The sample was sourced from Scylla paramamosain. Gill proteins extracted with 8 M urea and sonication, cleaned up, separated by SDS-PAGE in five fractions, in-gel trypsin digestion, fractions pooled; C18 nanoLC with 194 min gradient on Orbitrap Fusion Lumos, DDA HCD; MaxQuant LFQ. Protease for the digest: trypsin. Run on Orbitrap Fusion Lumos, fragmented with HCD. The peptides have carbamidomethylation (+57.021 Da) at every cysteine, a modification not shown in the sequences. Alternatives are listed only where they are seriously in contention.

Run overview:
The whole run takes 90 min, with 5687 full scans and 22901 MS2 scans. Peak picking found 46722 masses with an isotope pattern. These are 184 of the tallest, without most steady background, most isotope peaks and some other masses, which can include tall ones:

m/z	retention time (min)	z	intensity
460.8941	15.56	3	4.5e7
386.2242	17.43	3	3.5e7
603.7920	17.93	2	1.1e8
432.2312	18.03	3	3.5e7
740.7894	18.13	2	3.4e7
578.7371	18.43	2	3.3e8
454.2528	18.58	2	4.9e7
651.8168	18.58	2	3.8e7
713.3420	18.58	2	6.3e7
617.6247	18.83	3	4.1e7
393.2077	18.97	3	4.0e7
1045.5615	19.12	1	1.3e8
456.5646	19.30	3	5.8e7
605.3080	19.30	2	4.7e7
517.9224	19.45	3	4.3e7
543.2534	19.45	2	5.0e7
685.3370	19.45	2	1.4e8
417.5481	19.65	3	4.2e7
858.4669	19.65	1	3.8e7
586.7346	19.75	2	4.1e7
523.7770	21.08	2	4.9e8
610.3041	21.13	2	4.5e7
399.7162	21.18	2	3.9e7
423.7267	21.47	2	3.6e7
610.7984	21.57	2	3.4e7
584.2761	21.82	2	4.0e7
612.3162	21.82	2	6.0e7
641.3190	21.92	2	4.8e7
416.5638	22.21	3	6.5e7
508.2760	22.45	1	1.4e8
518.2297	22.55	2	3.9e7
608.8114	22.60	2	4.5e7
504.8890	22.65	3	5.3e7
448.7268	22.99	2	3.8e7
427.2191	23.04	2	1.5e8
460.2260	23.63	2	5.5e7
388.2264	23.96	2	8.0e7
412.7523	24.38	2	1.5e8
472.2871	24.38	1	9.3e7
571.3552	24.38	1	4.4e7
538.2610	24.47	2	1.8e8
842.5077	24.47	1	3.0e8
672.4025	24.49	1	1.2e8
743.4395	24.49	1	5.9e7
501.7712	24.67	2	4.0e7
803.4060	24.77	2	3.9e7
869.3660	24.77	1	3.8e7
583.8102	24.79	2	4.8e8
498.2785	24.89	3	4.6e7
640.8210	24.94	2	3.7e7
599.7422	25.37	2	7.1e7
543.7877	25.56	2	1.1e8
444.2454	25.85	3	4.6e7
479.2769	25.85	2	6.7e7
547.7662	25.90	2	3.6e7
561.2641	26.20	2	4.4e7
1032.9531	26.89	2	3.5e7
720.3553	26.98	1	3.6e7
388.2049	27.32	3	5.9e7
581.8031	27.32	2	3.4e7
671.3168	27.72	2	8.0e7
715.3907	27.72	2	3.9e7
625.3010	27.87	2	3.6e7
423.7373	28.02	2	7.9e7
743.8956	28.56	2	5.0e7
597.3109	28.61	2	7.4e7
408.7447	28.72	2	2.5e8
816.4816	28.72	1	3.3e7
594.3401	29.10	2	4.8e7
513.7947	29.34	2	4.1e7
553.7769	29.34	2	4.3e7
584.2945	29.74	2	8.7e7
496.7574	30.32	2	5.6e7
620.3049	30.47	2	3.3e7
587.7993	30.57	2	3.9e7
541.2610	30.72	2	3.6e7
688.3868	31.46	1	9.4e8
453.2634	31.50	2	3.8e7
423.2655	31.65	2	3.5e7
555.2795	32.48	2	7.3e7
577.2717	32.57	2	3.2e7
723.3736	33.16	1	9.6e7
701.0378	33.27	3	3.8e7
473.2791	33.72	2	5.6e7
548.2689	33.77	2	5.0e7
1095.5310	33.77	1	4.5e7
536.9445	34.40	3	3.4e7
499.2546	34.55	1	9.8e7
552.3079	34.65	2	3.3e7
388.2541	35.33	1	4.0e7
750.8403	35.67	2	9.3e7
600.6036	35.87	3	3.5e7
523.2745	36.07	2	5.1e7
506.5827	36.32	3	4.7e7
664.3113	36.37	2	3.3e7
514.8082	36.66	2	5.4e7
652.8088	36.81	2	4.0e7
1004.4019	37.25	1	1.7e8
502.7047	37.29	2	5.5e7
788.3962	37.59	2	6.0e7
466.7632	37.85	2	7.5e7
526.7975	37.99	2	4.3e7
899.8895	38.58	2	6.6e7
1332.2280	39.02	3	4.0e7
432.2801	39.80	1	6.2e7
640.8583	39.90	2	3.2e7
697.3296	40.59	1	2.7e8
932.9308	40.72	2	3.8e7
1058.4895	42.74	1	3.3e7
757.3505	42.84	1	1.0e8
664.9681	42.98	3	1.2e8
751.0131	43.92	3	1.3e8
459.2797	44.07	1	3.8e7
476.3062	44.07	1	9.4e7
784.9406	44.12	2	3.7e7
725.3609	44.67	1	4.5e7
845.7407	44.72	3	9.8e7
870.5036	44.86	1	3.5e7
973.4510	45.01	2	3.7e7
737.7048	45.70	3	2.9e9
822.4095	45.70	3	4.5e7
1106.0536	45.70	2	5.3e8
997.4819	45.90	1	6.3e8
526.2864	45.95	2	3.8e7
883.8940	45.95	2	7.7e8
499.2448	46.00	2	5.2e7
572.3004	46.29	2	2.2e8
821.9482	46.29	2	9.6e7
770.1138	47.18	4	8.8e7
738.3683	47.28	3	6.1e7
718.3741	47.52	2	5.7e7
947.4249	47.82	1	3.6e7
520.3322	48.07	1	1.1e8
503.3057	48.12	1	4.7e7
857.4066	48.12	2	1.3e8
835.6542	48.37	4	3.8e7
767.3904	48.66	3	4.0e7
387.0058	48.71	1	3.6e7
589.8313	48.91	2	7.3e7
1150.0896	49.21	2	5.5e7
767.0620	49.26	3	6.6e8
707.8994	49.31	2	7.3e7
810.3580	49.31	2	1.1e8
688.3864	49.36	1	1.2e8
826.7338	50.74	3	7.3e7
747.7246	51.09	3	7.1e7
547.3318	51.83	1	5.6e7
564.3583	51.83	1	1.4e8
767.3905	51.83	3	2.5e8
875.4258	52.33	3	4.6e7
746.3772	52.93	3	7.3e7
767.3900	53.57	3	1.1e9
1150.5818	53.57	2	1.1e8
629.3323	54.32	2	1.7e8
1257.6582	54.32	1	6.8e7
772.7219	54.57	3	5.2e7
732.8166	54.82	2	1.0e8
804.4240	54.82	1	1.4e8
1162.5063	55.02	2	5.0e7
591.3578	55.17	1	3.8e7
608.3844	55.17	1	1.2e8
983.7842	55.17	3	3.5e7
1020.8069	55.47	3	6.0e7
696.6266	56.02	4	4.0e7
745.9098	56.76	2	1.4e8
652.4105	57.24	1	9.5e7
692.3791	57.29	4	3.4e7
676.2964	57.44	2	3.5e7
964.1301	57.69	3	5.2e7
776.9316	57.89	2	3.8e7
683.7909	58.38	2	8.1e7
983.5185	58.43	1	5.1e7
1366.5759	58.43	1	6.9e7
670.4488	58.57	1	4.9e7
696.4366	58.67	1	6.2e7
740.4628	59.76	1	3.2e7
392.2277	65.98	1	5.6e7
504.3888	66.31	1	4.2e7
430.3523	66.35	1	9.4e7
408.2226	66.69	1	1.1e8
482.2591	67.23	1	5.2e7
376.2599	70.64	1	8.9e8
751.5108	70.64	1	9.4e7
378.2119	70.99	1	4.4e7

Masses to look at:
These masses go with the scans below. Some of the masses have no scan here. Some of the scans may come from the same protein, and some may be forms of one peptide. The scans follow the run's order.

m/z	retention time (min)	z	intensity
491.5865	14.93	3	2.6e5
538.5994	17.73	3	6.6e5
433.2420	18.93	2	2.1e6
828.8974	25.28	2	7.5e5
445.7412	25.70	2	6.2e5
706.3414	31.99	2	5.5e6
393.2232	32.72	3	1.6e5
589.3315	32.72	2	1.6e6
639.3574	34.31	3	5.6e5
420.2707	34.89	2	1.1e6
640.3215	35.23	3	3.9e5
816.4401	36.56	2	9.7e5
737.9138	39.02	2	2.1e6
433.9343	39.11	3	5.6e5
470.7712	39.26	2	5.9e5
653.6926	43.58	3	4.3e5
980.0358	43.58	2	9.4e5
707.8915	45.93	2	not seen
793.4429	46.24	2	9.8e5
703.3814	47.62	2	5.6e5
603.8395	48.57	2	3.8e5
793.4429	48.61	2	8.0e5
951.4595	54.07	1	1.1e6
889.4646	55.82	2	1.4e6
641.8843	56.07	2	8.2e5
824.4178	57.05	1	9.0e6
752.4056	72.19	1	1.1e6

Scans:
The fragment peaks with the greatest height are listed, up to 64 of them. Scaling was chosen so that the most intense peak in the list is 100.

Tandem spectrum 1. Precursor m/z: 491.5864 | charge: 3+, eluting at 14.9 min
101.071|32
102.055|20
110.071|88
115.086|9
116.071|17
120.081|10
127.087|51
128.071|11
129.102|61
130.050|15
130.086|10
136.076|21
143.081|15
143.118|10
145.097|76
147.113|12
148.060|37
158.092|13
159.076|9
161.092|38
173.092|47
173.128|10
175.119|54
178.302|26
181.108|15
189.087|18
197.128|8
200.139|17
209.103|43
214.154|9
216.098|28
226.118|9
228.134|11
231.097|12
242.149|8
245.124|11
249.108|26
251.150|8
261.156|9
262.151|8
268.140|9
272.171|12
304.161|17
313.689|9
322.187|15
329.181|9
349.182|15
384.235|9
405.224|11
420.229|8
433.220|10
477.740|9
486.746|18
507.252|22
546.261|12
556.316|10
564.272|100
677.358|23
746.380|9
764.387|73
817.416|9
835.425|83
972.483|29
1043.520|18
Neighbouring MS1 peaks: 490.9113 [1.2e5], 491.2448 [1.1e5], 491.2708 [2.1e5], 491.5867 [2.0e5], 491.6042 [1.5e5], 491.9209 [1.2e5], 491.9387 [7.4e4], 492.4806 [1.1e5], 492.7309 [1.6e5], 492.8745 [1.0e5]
Assigned peaks: y1 +R at 175.119, y2 +S at 262.151, y3 +S at 349.182, y5 +GT at 507.252, y6 +G at 564.272, y7 +I at 677.358, y8 +S at 764.387, y9 +A at 835.425, y10 +H at 972.483, y10^2+ at 486.746, y11 +A at 1043.520, b2 +TS at 189.087, y1-17 at 158.092, y2-17 at 245.124, y6-18 at 546.261, y8-18 at 746.380, y9-18 at 817.416, y10-18^2+ at 477.740, a2 at 161.092, internal AS at 159.076, internal AH-28 at 181.108, internal AH at 209.103, internal QL-28 at 214.154, internal SQ at 216.098, internal IGG at 228.134, internal QL at 242.149, internal LAH at 322.187, internal SQL at 329.181, immonium Q at 101.071, immonium H at 110.071
Putative IDs:
  TSQLAHASIGGTSSR | very high, 99%

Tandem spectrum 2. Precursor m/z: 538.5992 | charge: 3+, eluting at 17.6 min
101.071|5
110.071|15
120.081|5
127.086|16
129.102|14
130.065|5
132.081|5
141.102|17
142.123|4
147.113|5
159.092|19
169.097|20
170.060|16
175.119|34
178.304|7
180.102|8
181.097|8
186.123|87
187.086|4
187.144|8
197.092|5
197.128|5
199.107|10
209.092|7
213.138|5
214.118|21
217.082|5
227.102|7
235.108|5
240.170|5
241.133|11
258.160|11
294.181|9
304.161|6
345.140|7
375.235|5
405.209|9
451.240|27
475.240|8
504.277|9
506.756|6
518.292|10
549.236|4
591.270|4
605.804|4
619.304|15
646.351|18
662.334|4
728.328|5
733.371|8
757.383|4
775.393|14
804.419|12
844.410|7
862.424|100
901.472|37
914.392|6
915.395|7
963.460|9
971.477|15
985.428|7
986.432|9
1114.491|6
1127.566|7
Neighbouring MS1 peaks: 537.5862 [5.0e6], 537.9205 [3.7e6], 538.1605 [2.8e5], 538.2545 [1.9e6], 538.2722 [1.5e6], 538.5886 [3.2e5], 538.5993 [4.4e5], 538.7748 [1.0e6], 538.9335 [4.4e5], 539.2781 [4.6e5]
Assigned peaks: y1 +R at 175.119, y3 +TV at 375.235, y4 +E at 504.277, y5 +D at 619.304, y7 +GK at 804.419, y8 +P at 901.472, y8^2+ at 451.240, y10 +PE at 1127.566, b2 +EP at 227.102, y9-18^2+ at 506.756, b2-18 at 209.092, a2 at 199.107
Putative IDs:
  EPIM(ox)PEPGKDETVR | very high, 99%
Likely co-fragmented peptide: NVSEQLTER, 2+, precursor 538.27. Ions: b2 at 214.118, y2 at 304.161, y3 at 405.209, y4 at 518.292, y5 at 646.351, y6 at 775.393, y7 at 862.424

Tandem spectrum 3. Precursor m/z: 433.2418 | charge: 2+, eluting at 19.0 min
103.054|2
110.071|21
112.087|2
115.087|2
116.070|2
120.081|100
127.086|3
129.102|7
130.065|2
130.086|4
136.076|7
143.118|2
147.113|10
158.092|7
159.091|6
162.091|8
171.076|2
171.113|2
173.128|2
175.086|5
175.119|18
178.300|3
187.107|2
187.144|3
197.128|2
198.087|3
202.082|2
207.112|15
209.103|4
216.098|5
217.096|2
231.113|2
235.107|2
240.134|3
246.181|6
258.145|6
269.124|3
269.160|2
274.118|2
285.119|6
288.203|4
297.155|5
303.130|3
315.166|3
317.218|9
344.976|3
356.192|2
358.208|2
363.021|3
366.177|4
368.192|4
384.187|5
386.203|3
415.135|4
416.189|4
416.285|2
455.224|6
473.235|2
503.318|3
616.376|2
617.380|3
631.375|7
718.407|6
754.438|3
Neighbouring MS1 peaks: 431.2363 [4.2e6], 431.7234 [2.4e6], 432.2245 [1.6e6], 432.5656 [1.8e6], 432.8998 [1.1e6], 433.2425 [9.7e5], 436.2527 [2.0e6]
Assigned peaks: y1 +K at 147.113, y2 +V at 246.181, y3 +A at 317.218, y4 +V at 416.285, y5 +S at 503.318, y7 +GA at 631.375, y8 +S at 718.407, b2 +FS at 235.107, y1-18 at 129.102, y1-17 at 130.086, b2-18 at 217.096, b3-18 at 274.118, a2 at 207.112, internal VA-28 at 143.118, internal VA at 171.113, internal SV at 187.107, internal SGA-18 at 198.087, internal SGA at 216.098, internal ASV-18 at 240.134, internal ASV at 258.145, internal SGAS at 303.130, internal GASV at 315.166, immonium F at 120.081
Putative IDs:
  FSGASVAVK | very high, 99%

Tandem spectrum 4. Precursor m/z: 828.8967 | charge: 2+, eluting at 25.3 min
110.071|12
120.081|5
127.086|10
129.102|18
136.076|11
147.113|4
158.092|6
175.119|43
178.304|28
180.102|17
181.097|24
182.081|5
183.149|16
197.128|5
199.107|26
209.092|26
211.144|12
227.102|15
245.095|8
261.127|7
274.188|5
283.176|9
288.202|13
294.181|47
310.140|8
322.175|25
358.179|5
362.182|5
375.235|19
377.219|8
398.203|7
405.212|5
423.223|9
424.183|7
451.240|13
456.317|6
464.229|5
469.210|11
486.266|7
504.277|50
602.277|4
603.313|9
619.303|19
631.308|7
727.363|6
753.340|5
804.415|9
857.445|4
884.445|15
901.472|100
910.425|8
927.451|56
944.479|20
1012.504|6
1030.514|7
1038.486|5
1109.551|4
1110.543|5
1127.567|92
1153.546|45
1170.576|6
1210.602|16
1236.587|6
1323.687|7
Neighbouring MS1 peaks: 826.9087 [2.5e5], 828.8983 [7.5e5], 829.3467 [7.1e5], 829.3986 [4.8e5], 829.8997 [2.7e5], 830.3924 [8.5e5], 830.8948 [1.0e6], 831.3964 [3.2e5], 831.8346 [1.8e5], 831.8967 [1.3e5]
Assigned peaks: none
Putative IDs: none found

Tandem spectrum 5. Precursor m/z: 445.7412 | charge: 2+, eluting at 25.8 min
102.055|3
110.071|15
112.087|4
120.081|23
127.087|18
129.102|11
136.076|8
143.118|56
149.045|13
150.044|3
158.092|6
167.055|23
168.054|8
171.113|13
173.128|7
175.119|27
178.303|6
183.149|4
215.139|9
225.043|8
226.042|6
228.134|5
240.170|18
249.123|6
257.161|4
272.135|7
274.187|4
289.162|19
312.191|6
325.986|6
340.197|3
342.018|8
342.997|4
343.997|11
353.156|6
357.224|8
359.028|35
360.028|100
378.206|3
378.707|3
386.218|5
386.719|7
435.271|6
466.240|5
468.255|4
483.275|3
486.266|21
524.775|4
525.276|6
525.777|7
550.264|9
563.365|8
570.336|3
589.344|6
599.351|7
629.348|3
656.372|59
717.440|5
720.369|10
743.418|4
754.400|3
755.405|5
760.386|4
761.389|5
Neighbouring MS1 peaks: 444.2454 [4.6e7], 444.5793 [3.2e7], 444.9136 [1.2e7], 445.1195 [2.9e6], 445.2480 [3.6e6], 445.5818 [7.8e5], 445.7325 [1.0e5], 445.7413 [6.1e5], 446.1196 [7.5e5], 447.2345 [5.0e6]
Assigned peaks: y1 +R at 175.119, y2 +V at 274.187, y4 +EM(ox) at 550.264, y6 +GL at 720.369, b2 +GL at 171.113, b3 +G at 228.134, y1-17 at 158.092, y2-17 at 257.161, y3-64 at 357.224, y4-64 at 486.266, y5-64 at 599.351, y6-64 at 656.372, a2 at 143.118, immonium E at 102.055, immonium R-17 at 112.087
Putative IDs:
  GLGLEM(ox)VR | moderate, 80%
  another sequence or form | very low, 20%

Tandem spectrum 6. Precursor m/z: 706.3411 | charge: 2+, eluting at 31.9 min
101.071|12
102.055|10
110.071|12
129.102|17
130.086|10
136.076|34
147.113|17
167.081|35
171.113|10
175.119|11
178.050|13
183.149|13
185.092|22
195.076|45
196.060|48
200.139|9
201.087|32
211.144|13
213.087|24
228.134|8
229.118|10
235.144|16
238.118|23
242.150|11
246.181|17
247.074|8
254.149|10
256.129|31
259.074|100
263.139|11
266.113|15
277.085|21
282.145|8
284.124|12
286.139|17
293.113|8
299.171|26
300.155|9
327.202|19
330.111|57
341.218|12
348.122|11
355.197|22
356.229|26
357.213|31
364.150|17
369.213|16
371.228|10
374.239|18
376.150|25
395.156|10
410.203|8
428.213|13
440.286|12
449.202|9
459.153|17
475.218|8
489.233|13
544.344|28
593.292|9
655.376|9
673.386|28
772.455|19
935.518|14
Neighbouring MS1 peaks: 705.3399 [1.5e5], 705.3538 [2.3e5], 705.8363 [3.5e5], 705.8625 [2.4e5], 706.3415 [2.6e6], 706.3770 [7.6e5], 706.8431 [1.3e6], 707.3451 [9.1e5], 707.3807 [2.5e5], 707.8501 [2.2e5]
Assigned peaks: y1 +K at 147.113, y2 +V at 246.181, y3 +Q at 374.239, y5 +GI at 544.344, y6 +E at 673.386, y7 +V at 772.455, y8 +Y at 935.518, b2 +EM(ox) at 277.085, b3 +A at 348.122, y1-18 at 129.102, y1-17 at 130.086, y3-18 at 356.229, y3-17 at 357.213, y6-18 at 655.376, b2-64 at 213.087, b2-18 at 259.074, b3-64 at 284.124, b3-18 at 330.111, b4-18 at 459.153, a1 at 102.055, internal EGI-18 at 282.145, internal VEG at 286.139, internal GIQ at 299.171, internal EGI at 300.155, internal IQV at 341.218, internal AEY at 364.150, internal EGIQ at 428.213, internal YVEG at 449.202, immonium Q at 101.071, immonium Y at 136.076
Putative IDs:
  EM(ox)AEYVEGIQVK | very high, 99%

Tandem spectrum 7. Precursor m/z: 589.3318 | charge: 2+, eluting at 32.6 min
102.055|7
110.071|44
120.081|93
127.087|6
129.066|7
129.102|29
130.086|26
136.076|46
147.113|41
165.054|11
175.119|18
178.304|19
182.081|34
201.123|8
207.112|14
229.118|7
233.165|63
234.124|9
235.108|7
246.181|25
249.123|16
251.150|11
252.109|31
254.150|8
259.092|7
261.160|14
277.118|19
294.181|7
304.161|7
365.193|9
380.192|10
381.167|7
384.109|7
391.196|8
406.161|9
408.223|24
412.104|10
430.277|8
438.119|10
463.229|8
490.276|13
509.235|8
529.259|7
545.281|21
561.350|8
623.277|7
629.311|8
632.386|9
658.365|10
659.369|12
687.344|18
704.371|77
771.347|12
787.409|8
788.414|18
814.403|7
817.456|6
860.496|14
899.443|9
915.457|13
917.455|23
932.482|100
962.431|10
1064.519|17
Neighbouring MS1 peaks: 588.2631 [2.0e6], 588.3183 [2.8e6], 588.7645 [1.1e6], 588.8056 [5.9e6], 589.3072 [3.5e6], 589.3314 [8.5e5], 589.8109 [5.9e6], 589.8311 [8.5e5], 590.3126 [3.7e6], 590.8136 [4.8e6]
Assigned peaks: y1 +K at 147.113, y2 +V at 246.181, b4 at 490.276, b6 +VD at 704.371, b7 +I at 817.456, b8 +D at 932.482, y1-18 at 129.102, y1-17 at 130.086, b6-17 at 687.344, b8-17 at 915.457, immonium Y at 136.076
Putative IDs:
  RGYLVDIDVK | very high, 99%
Likely co-fragmented peptide: IFEELHNFK, 2+, precursor 588.81. Ions: b2 at 261.160, y2 at 294.181, y3 at 408.223, y4 at 545.281, y5 at 658.365, y6 at 787.409

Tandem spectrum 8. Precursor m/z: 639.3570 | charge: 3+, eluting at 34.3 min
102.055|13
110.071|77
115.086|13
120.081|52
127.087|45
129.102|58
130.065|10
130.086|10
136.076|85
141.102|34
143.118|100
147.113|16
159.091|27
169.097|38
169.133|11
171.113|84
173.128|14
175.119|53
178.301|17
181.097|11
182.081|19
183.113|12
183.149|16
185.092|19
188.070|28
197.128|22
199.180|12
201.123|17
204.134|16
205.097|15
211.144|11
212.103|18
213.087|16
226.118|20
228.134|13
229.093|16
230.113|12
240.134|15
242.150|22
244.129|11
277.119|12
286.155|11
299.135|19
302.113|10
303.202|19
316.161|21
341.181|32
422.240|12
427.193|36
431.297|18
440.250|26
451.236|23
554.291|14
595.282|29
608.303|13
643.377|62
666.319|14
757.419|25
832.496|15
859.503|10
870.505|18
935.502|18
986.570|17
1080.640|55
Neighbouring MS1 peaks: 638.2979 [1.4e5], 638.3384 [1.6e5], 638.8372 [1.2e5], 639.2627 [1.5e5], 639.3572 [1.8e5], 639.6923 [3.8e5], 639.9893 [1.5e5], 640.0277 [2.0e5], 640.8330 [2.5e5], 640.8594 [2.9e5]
Assigned peaks: y1 +K at 147.113, y2 +G at 204.134, y3 +V at 303.202, y4 +K at 431.297, y6 +PD at 643.377, y7 +N at 757.419, y8 +L at 870.505, y10 +PL at 1080.640, b2 +GL at 171.113, b3 +A at 242.150, y1-18 at 129.102, y1-17 at 130.086, a2 at 143.118, internal APA at 240.134, internal PSN at 299.135, internal PDK at 341.181, internal PSNQ at 427.193, internal PDKV at 440.250, internal PAPSNQ at 595.282
Putative IDs:
  GLAPAPSNQPLLNPDKVGK | very high, 99%

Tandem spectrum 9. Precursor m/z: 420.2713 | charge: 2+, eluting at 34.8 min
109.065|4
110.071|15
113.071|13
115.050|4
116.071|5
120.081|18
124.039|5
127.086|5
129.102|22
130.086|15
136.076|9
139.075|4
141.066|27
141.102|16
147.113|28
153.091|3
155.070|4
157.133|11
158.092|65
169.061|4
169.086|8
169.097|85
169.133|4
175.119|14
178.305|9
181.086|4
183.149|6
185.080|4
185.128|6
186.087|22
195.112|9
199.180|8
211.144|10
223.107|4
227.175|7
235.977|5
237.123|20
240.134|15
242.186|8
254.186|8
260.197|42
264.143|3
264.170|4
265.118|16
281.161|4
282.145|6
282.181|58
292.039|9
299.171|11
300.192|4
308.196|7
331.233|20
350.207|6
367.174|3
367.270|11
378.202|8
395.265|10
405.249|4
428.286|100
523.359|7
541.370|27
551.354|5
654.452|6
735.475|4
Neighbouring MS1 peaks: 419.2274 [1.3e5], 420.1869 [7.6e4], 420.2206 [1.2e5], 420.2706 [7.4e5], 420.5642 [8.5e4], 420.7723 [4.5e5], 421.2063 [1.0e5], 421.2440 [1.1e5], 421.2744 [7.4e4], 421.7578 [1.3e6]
Assigned peaks: y1 +K at 147.113, y2 +I at 260.197, y3 +A at 331.233, y4 +P at 428.286, y5 +L at 541.370, y6 +L at 654.452, b2 +NA at 186.087, b3 +L at 299.171, y1-18 at 129.102, y1-17 at 130.086, y2-18 at 242.186, b2-17 at 169.061, b3-18 at 281.161, b3-17 at 282.145, a2 at 158.092, internal LPA at 282.181, internal ALLP at 395.265
Putative IDs:
  NALLPAIK | very high, 99%

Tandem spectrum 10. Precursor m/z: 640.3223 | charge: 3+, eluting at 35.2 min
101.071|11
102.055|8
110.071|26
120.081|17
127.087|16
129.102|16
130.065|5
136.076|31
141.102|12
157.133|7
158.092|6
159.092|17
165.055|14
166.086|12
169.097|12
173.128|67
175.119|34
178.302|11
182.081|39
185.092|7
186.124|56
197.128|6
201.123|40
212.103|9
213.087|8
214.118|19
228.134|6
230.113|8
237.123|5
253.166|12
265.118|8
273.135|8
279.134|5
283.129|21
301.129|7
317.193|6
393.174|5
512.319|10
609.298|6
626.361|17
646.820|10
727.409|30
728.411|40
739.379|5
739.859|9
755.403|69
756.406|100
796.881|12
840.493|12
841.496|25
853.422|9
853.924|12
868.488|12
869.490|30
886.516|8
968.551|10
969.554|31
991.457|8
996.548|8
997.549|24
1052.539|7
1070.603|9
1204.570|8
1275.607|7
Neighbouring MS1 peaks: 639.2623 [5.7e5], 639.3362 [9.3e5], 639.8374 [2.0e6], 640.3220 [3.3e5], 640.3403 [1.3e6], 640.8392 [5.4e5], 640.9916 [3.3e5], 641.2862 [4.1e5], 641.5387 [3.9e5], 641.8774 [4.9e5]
Assigned peaks: y1 +R at 175.119, y3 +AA at 317.193, y5 +YE at 609.298, y11^2+ at 646.820, y12^2+ +W at 739.859, y13^2+ +N at 796.881, y14^2+ +I at 853.422, b2 +NV at 214.118, y1-17 at 158.092, y8-17 at 991.457, y10-17 at 1204.570, y11-17 at 1275.607, a2 at 186.124, immonium E at 102.055, immonium Y at 136.076, immonium W at 159.092, y14^2+ 13C at 853.924
Putative IDs:
  NVINWANVNERYEAAR | high, 90%

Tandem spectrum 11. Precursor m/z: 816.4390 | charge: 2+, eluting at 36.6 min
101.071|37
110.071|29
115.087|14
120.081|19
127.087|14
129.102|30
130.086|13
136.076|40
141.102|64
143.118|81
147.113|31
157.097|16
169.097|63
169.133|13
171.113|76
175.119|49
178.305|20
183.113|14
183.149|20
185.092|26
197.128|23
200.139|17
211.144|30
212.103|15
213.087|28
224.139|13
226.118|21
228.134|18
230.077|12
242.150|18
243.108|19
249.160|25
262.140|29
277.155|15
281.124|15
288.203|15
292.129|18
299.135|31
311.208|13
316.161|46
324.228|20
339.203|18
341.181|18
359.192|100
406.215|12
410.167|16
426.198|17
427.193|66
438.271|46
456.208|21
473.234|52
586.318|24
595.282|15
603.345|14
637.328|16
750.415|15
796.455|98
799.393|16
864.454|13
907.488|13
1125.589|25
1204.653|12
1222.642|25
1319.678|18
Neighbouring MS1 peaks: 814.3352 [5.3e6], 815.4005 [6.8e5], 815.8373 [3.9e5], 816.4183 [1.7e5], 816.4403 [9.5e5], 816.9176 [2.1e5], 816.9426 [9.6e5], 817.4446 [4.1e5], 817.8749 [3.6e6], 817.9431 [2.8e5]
Relative to scan 8, this peptide measures about 284.19 Da lighter. Recurring here: that scan's b2, b3 and y1. Moved by the same mass: scan 8's y6 to 359.192 (y3 here), y7 to 473.234 (y4 here), y8 to 586.318 (y5 here), y10 to 796.455 (y7 here).
Assigned peaks: y1 +K at 147.113, y2 +D at 262.140, y3 +P at 359.192, y4 +N at 473.234, y5 +L at 586.318, y7 +PL at 796.455, y10 +SNQ at 1125.589, y11 +P at 1222.642, b2 +GL at 171.113, b3 +A at 242.150, b4 +P at 339.203, y1-18 at 129.102, y1-17 at 130.086, y3-18 at 341.181, y4-17 at 456.208, y8-17 at 907.488, b3-18 at 224.139, a2 at 143.118, a4 at 311.208, internal PSN-18 at 281.124, internal PSN at 299.135, internal PLL at 324.228, internal PSNQ at 427.193, internal PLLN at 438.271, internal PAPSNQ at 595.282, internal PSNQPL at 637.328, immonium Q at 101.071
Putative IDs:
  GLAPAPSNQPLLNPDK | very high, 99%

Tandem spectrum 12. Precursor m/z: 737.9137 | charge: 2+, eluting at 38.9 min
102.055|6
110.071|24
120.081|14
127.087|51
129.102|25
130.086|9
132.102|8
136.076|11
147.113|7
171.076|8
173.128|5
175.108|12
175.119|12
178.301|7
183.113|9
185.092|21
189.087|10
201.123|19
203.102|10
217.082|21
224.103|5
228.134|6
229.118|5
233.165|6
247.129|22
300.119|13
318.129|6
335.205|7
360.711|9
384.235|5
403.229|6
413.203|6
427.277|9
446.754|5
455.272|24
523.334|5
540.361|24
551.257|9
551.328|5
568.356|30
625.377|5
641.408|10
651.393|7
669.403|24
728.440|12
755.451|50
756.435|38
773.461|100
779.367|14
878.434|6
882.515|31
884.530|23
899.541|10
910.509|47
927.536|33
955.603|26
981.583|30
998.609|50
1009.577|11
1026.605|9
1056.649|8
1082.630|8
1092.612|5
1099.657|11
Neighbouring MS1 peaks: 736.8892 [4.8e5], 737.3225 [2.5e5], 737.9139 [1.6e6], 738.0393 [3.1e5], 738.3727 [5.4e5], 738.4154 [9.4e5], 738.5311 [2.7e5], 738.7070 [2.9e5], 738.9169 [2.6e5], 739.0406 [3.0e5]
Assigned peaks: y1 +L at 132.102, y2 +D at 247.129, b3 +RVQ at 384.235, b4 +A at 455.272, b5 +I at 568.356, b6 +T at 669.403, b6^2+ at 335.205, b7 +S at 756.435, b8 +K(carb) at 927.536, b9 +V at 1026.605, y2-18 at 229.118, b5-17 at 551.328, b6-18 at 651.393, b8-17 at 910.509, b9-17 at 1009.577, a4 at 427.277, a5 at 540.361, a6 at 641.408, a7 at 728.440, a8 at 899.541, a9 at 998.609, internal TTD-18 at 300.119, internal TTD at 318.129
Putative IDs:
  RVQAITSK(carb)VTTDL | high, 90%

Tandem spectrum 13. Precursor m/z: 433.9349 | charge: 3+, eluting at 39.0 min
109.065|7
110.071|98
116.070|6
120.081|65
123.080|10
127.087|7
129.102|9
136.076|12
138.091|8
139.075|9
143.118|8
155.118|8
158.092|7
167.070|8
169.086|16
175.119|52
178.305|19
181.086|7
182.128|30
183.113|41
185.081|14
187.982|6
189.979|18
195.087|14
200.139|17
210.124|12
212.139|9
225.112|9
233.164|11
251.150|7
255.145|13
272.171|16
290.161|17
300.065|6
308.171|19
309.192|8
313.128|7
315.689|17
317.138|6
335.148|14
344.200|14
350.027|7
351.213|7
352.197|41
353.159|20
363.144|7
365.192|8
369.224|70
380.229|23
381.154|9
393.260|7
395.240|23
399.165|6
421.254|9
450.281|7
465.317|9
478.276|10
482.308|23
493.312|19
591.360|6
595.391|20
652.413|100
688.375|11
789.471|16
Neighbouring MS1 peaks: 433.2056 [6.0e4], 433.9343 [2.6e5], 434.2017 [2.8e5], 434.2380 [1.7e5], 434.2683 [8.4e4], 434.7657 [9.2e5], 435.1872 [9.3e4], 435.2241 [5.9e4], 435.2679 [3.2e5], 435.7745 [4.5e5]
Assigned peaks: y1 +R at 175.119, y2 +P at 272.171, y3 +P at 369.224, y4 +I at 482.308, y5 +L at 595.391, y6 +G at 652.413, y7 +H at 789.471, y7^2+ at 395.240, y1-17 at 158.092, y2-17 at 255.145, y3-18 at 351.213, y3-17 at 352.197, b2-18 at 210.124, b4-18 at 380.229, b5-18 at 493.312, b6-18^2+ at 315.689, b7-17 at 688.375, b7-18^2+ at 344.200, a2 at 200.139, internal HG at 195.087, internal LH at 251.150, internal GLH at 308.171, internal GLHG at 365.192, internal LGLH at 421.254, immonium H at 110.071
Putative IDs:
  QVLGLHGLIPPR | very high, 99%

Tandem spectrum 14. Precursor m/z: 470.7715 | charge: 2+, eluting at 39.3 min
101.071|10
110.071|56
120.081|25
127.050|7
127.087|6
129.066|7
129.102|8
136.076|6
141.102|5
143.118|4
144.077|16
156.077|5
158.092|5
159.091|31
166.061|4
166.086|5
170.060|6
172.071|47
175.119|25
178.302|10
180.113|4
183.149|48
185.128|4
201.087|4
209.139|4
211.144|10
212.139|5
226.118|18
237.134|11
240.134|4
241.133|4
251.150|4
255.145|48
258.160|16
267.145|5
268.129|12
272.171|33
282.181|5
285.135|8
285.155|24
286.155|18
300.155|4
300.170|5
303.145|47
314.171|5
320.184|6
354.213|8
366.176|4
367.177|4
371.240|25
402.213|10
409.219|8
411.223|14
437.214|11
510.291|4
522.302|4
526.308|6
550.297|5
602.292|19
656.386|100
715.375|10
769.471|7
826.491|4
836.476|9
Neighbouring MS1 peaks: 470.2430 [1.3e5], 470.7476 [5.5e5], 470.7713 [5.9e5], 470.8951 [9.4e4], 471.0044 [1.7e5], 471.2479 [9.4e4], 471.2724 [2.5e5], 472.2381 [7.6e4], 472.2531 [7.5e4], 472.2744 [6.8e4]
Assigned peaks: y1 +R at 175.119, y2 +P at 272.171, y3 +V at 371.240, y5 +WV at 656.386, y6 +L at 769.471, y7 +G at 826.491, b2 +NG at 172.071, b3 +L at 285.155, y1-17 at 158.092, y2-17 at 255.145, y3-17 at 354.213, y5-17^2+ at 320.184, b3-18 at 267.145, b3-17 at 268.129, a2 at 144.077, internal WV-28 at 258.160, internal WV at 286.155, internal LW at 300.170, immonium W at 159.091
Putative IDs:
  NGLWVVPR | very high, 99%

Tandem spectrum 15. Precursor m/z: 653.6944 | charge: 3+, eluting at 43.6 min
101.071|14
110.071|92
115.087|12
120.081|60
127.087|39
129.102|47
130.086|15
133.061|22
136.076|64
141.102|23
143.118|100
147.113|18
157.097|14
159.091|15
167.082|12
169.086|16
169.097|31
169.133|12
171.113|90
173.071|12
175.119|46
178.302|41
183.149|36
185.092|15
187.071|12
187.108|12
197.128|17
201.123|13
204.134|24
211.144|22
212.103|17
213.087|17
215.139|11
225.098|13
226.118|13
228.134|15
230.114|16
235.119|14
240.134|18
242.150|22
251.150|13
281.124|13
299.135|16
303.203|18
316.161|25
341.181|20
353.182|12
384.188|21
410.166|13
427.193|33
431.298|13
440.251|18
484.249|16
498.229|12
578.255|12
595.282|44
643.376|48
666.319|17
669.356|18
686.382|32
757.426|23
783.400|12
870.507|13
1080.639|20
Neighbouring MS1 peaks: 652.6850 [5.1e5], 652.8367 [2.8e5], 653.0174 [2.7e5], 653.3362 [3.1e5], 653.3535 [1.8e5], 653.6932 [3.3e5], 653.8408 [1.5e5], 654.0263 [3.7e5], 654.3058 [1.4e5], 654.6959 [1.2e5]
Assigned peaks: none
Putative IDs: none found

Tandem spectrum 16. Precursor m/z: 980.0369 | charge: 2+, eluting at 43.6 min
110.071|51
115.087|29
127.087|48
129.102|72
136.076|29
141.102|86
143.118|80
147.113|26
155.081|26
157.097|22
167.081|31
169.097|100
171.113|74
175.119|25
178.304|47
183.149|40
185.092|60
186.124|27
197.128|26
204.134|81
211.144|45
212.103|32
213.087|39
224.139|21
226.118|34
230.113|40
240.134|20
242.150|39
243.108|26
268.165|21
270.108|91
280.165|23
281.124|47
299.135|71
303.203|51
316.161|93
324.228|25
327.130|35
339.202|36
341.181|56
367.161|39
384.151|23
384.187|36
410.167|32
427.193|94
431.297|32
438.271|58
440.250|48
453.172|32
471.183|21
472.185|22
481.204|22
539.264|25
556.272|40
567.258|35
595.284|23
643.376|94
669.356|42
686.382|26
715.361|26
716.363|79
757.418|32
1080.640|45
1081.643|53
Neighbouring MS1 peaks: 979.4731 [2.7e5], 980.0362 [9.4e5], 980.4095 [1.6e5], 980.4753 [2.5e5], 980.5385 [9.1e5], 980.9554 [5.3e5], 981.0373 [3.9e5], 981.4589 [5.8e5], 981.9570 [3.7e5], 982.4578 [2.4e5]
Assigned peaks: none
Putative IDs: no reliable match

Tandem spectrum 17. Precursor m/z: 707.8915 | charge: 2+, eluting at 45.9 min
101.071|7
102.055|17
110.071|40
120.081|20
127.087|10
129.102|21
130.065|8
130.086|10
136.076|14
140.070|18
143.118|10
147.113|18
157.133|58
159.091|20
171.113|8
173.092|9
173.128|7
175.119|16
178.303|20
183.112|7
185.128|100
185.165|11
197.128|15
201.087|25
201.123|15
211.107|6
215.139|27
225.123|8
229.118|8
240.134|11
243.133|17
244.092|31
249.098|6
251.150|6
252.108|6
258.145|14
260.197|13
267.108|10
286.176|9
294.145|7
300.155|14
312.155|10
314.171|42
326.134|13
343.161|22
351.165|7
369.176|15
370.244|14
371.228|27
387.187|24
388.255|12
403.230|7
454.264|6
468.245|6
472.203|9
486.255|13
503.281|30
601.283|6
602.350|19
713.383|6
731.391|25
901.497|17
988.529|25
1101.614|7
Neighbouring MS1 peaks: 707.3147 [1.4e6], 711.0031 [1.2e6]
Assigned peaks: y1 +K at 147.113, y2 +I at 260.197, y3 +Q at 388.255, y4 +D at 503.281, y5 +V at 602.350, y6 +E at 731.391, y8 +GI at 901.497, y9 +S at 988.529, y10 +L at 1101.614, b2 +LA at 185.128, b3 +E at 314.171, y1-18 at 129.102, y1-17 at 130.086, y3-18 at 370.244, y3-17 at 371.228, y4-17 at 486.255, y6-18 at 713.383, a2 at 157.133, a3 at 286.176, internal GI-28 at 143.118, internal GI at 171.113, internal AE-28 at 173.092, internal LS-28 at 173.128, internal LS-18 at 183.112, internal AE at 201.087, internal LS at 201.123, internal EV-18 at 211.107, internal EL-28 at 215.139, internal EL-18 at 225.123, internal EV at 229.118, internal LSG-18 at 240.134, internal EL at 243.133, internal DQ at 244.092, internal LSG at 258.145, internal GIE at 300.155, internal VDQ at 343.161, internal ELSG at 387.187, internal EVDQ at 472.203, immonium Q at 101.071, immonium E at 102.055
Putative IDs:
  LAELSGIEVDQIK | very high, 99%

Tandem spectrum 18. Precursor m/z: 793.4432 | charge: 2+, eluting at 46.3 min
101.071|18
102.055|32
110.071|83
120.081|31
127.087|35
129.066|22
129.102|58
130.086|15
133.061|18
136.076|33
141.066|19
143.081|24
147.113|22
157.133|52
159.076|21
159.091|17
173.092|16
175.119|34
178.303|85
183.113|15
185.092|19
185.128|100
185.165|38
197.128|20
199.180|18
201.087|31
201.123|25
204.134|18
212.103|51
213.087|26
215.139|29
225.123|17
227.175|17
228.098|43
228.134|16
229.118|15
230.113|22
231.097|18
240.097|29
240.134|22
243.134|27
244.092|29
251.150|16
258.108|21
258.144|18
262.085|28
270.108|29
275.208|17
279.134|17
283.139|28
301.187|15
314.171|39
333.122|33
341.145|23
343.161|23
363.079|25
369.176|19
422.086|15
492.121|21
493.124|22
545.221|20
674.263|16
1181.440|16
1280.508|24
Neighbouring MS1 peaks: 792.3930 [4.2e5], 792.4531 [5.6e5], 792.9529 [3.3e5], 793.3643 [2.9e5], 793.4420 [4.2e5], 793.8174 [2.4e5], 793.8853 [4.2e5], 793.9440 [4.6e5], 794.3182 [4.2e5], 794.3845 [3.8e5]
Assigned peaks: none
Putative IDs: unknown

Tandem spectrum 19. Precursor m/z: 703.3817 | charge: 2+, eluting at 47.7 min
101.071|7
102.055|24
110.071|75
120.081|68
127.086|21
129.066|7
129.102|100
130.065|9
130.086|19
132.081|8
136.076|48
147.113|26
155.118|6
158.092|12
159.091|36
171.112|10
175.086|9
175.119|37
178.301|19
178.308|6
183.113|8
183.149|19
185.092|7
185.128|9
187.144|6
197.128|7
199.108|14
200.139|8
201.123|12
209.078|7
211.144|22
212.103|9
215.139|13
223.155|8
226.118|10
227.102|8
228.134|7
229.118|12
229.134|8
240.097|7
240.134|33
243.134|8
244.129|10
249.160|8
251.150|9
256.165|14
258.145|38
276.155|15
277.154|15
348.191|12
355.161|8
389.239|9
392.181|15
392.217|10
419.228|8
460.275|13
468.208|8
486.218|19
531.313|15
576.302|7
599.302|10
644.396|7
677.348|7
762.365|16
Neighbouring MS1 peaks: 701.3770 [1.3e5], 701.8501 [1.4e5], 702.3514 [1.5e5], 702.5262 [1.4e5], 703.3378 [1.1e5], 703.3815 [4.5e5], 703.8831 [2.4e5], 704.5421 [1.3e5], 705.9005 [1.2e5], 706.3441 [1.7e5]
Assigned peaks: y1 +K at 147.113, y2 +E at 276.155, y3 +L at 389.239, y4 +A at 460.275, y5 +A at 531.313, y6 +I at 644.396, b4 at 486.218, b5 +L at 599.302, b6 +Y at 762.365, y1-18 at 129.102, y1-17 at 130.086, y2-18 at 258.145, b4-18 at 468.208, internal IAA at 256.165, internal YIA at 348.191, internal DLY at 392.181, internal YIAA at 419.228, immonium E at 102.055, immonium Y at 136.076
Putative IDs:
  (ac)-AEKDLYIAALEK | very high, 98%

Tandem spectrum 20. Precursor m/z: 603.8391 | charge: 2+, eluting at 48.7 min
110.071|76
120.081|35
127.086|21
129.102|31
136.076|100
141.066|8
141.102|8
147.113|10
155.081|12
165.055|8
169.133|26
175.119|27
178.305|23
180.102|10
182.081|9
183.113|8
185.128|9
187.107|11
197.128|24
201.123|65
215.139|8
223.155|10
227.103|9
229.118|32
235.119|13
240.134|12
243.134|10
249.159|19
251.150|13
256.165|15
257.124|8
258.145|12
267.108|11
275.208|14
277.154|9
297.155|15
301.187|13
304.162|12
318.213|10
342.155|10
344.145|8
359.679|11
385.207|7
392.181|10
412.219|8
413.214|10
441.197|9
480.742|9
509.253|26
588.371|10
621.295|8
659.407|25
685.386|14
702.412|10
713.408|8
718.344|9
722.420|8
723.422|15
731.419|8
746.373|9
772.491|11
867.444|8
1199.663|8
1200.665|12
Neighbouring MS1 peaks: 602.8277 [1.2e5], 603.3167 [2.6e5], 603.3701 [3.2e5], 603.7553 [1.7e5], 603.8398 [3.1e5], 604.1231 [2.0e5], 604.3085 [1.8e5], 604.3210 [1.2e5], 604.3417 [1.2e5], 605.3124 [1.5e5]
Assigned peaks: y1 +K at 147.113, y2 +K(carb) at 318.213, y6 at 702.412, b2 +DL at 229.118, b3 +Y at 392.181, y1-18 at 129.102, y2-17 at 301.187, y6-17 at 685.386, a2 at 201.123, internal IAA at 256.165, internal AALE at 385.207, immonium Y at 136.076
Putative IDs:
  DLYIAALEK(carb)K | low, 45%
  another sequence or form | low, 55%

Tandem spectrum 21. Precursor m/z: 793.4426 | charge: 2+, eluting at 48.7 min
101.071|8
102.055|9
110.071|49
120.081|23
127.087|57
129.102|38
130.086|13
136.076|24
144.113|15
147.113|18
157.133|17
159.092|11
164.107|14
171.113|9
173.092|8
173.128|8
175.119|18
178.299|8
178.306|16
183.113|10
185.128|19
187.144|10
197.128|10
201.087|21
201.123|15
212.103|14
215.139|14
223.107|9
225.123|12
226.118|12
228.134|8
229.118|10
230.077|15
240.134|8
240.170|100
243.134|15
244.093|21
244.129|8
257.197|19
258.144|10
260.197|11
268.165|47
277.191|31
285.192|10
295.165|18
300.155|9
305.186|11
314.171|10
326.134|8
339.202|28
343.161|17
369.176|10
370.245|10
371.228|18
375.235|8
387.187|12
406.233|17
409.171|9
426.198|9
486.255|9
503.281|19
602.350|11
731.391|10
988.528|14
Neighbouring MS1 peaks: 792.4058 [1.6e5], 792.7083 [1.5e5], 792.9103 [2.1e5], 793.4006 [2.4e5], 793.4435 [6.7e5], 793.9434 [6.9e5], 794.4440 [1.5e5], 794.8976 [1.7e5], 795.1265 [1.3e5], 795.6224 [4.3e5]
Against scan 17, this peptide measures about 171.10 Da heavier. Recurring here: scan 17's y1, y2, y4, y5, y6 and y9.
Assigned peaks: y1 +K at 147.113, y2 +I at 260.197, y4 +DQ at 503.281, y5 +V at 602.350, y6 +E at 731.391, y9 +SGI at 988.528, b2 +K(carb)L at 285.192, y1-18 at 129.102, y1-17 at 130.086, y3-18 at 370.245, y3-17 at 371.228, y4-17 at 486.255, b2-17 at 268.165, b3-17 at 339.202, a1 at 144.113, a2 at 257.197, internal LSG-18 at 240.134, internal LSG at 258.144, internal GIE at 300.155, internal LAE at 314.171, internal VDQ at 343.161, internal ELSG at 387.187, immonium Q at 101.071, immonium E at 102.055
Putative IDs:
  K(carb)LAELSGIEVDQIK | high, 85%
  another sequence or form | very low, 15%

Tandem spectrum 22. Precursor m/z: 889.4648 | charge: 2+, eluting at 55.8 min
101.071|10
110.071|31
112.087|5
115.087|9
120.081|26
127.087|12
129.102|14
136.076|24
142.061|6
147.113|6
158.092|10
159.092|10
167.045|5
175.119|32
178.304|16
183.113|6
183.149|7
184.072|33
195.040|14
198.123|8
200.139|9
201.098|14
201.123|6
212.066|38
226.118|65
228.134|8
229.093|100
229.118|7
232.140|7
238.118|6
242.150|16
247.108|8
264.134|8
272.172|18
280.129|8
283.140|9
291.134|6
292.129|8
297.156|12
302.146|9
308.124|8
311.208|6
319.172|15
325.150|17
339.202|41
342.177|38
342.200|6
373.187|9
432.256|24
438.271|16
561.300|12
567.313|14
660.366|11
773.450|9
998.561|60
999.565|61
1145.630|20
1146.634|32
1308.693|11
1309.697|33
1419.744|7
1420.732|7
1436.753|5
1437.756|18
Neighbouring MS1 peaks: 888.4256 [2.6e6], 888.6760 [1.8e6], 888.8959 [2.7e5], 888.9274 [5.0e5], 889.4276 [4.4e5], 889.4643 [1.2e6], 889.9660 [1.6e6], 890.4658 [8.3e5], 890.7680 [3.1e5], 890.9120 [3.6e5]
Assigned peaks: y1 +R at 175.119, y2 +G at 232.140, y3 +S at 319.172, y4 +I at 432.256, y5 +E at 561.300, y6 +V at 660.366, y7 +I at 773.450, y9 +PQ at 998.561, y10 +F at 1145.630, y11 +Y at 1308.693, y12 +Q at 1436.753, b2 +NN at 229.093, b3 +I at 342.177, y1-17 at 158.092, y3-17 at 302.146, b2-17 at 212.066, b3-17 at 325.150, a2 at 201.098, internal IS-18 at 183.113, internal PQ-28 at 198.123, internal NI-28 at 200.139, internal IS at 201.123, internal PQ at 226.118, internal NI at 228.134, internal VE at 229.118, internal IQ at 242.150, internal QY-28 at 264.134, internal QY at 292.129, internal PQI at 339.202, internal IVE at 342.200, internal FPQ at 373.187, internal PQIV at 438.271, internal PQIVE at 567.313, immonium Q at 101.071, immonium R-17 at 112.087, immonium F at 120.081, immonium Y at 136.076, y9 13C at 999.565
Putative IDs:
  NNIQYFPQIVEISGR | very high, 99%

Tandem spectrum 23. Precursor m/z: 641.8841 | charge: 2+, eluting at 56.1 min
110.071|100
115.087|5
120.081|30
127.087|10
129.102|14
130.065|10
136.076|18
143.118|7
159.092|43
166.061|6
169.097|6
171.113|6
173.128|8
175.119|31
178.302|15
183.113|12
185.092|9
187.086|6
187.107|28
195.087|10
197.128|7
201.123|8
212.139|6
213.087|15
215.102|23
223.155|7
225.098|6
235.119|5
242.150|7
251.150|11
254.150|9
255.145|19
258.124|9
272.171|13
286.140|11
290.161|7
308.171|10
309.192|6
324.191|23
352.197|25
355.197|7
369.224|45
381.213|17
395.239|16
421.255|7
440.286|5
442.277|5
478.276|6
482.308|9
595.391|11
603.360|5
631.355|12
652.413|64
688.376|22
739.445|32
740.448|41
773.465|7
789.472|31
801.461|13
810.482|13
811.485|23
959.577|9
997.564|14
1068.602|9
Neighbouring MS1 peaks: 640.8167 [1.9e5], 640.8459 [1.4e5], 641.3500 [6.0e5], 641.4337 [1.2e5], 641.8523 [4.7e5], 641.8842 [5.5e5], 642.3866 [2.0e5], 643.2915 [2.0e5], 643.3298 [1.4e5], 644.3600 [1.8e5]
Relative to scan 13, this peptide measures about 17.03 Da lighter. Recurring here: that scan's y1, y2, y3, y4, y5, y6, y7 and y7^2+.
Assigned peaks: y1 +R at 175.119, y2 +P at 272.171, y3 +P at 369.224, y4 +I at 482.308, y5 +L at 595.391, y6 +G at 652.413, y7 +H at 789.472, y7^2+ at 395.239, y9 +GL at 959.577, b3 +(pyro)-QVL at 324.191, b4 +G at 381.213, b6 +LH at 631.355, b7 +G at 688.376, b8 +L at 801.461, y2-17 at 255.145, y3-17 at 352.197, a2 at 183.113, a6 at 603.360, a8 at 773.465, internal LG-28 at 143.118, internal LG at 171.113, internal HG at 195.087, internal LH-28 at 223.155, internal LH at 251.150, internal GLH at 308.171, internal LGLH at 421.255, immonium H at 110.071
Putative IDs:
  (pyro)-QVLGLHGLIPPR | very high, 99%
Likely co-fragmented peptide: DVAWAPSIGLPR, 2+, precursor 641.35. Ions: b2 at 215.102, b3 at 286.140, y4 at 442.277, y7 at 739.445, y8 at 810.482

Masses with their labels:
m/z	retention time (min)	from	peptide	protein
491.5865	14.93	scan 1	TSQLAHASIGGTSSR	EGF-like domain-containing protein (A0AAW0SV96)
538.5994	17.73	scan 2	EPIM(ox)PEPGKDETVR	LIM zinc-binding domain-containing protein (A0AAW0UI10)
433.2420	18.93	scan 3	FSGASVAVK	superoxide dismutase (D2KHX0)
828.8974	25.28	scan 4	unknown	-
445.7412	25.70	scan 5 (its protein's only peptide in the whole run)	GLGLEM(ox)VR (uncertain)	Uncharacterized protein (A0AAW0U960), if the peptide is right (rests on one peptide)
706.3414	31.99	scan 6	EM(ox)AEYVEGIQVK	superoxide dismutase (D2KHX0)
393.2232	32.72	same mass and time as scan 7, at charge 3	RGYLVDIDVK	EGF-like domain-containing protein (A0AAW0SV96)
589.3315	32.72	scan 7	RGYLVDIDVK	EGF-like domain-containing protein (A0AAW0SV96)
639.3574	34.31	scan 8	GLAPAPSNQPLLNPDKVGK	LIM zinc-binding domain-containing protein (A0AAW0UI10)
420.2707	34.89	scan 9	NALLPAIK	superoxide dismutase (D2KHX0)
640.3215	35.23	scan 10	NVINWANVNERYEAAR	superoxide dismutase (D2KHX0)
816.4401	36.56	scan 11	GLAPAPSNQPLLNPDK	LIM zinc-binding domain-containing protein (A0AAW0UI10)
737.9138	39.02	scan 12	RVQAITSK(carb)VTTDL	LIM zinc-binding domain-containing protein (A0AAW0UI10)
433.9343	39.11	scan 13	QVLGLHGLIPPR	Malic enzyme (A0AAW0SV84)
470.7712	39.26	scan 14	NGLWVVPR	EGF-like domain-containing protein (A0AAW0SV96)
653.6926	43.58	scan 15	unknown	-
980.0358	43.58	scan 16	unknown	-
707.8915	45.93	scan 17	LAELSGIEVDQIK	superoxide dismutase (D2KHX0)
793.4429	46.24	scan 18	unknown	-
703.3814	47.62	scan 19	(ac)-AEKDLYIAALEK	superoxide dismutase (D2KHX0)
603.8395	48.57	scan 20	DLYIAALEK(carb)K (only a guess)	superoxide dismutase (D2KHX0), if the peptide is right
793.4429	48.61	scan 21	K(carb)LAELSGIEVDQIK	superoxide dismutase (D2KHX0)
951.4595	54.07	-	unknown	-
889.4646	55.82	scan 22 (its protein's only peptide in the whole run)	NNIQYFPQIVEISGR	ethanolamine kinase (A0AAW0UFI2) (rests on one peptide)
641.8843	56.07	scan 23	(pyro)-QVLGLHGLIPPR	Malic enzyme (A0AAW0SV84)
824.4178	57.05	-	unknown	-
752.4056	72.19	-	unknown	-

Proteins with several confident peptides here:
- Scans 1, 7 and 14: 3 peptides of EGF-like domain-containing protein (O3P69_018879, A0AAW0SV96). These scans cover residues 263-277 and 301-318 of its 346 residues.
- Scans 2, 8, 11 and 12: 4 peptides of LIM zinc-binding domain-containing protein (O3P69_003595, A0AAW0UI10). These scans cover residues 361-379, 536-549 and 596-608 of its 608 residues.
- Scans 3, 6, 9, 10, 17, 19 and 21: 7 peptides of superoxide dismutase (D2KHX0). These scans cover residues 2-27, 43-54, 142-149, 195-203 and 266-281 of its 286 residues. Scan 20 may belong here too.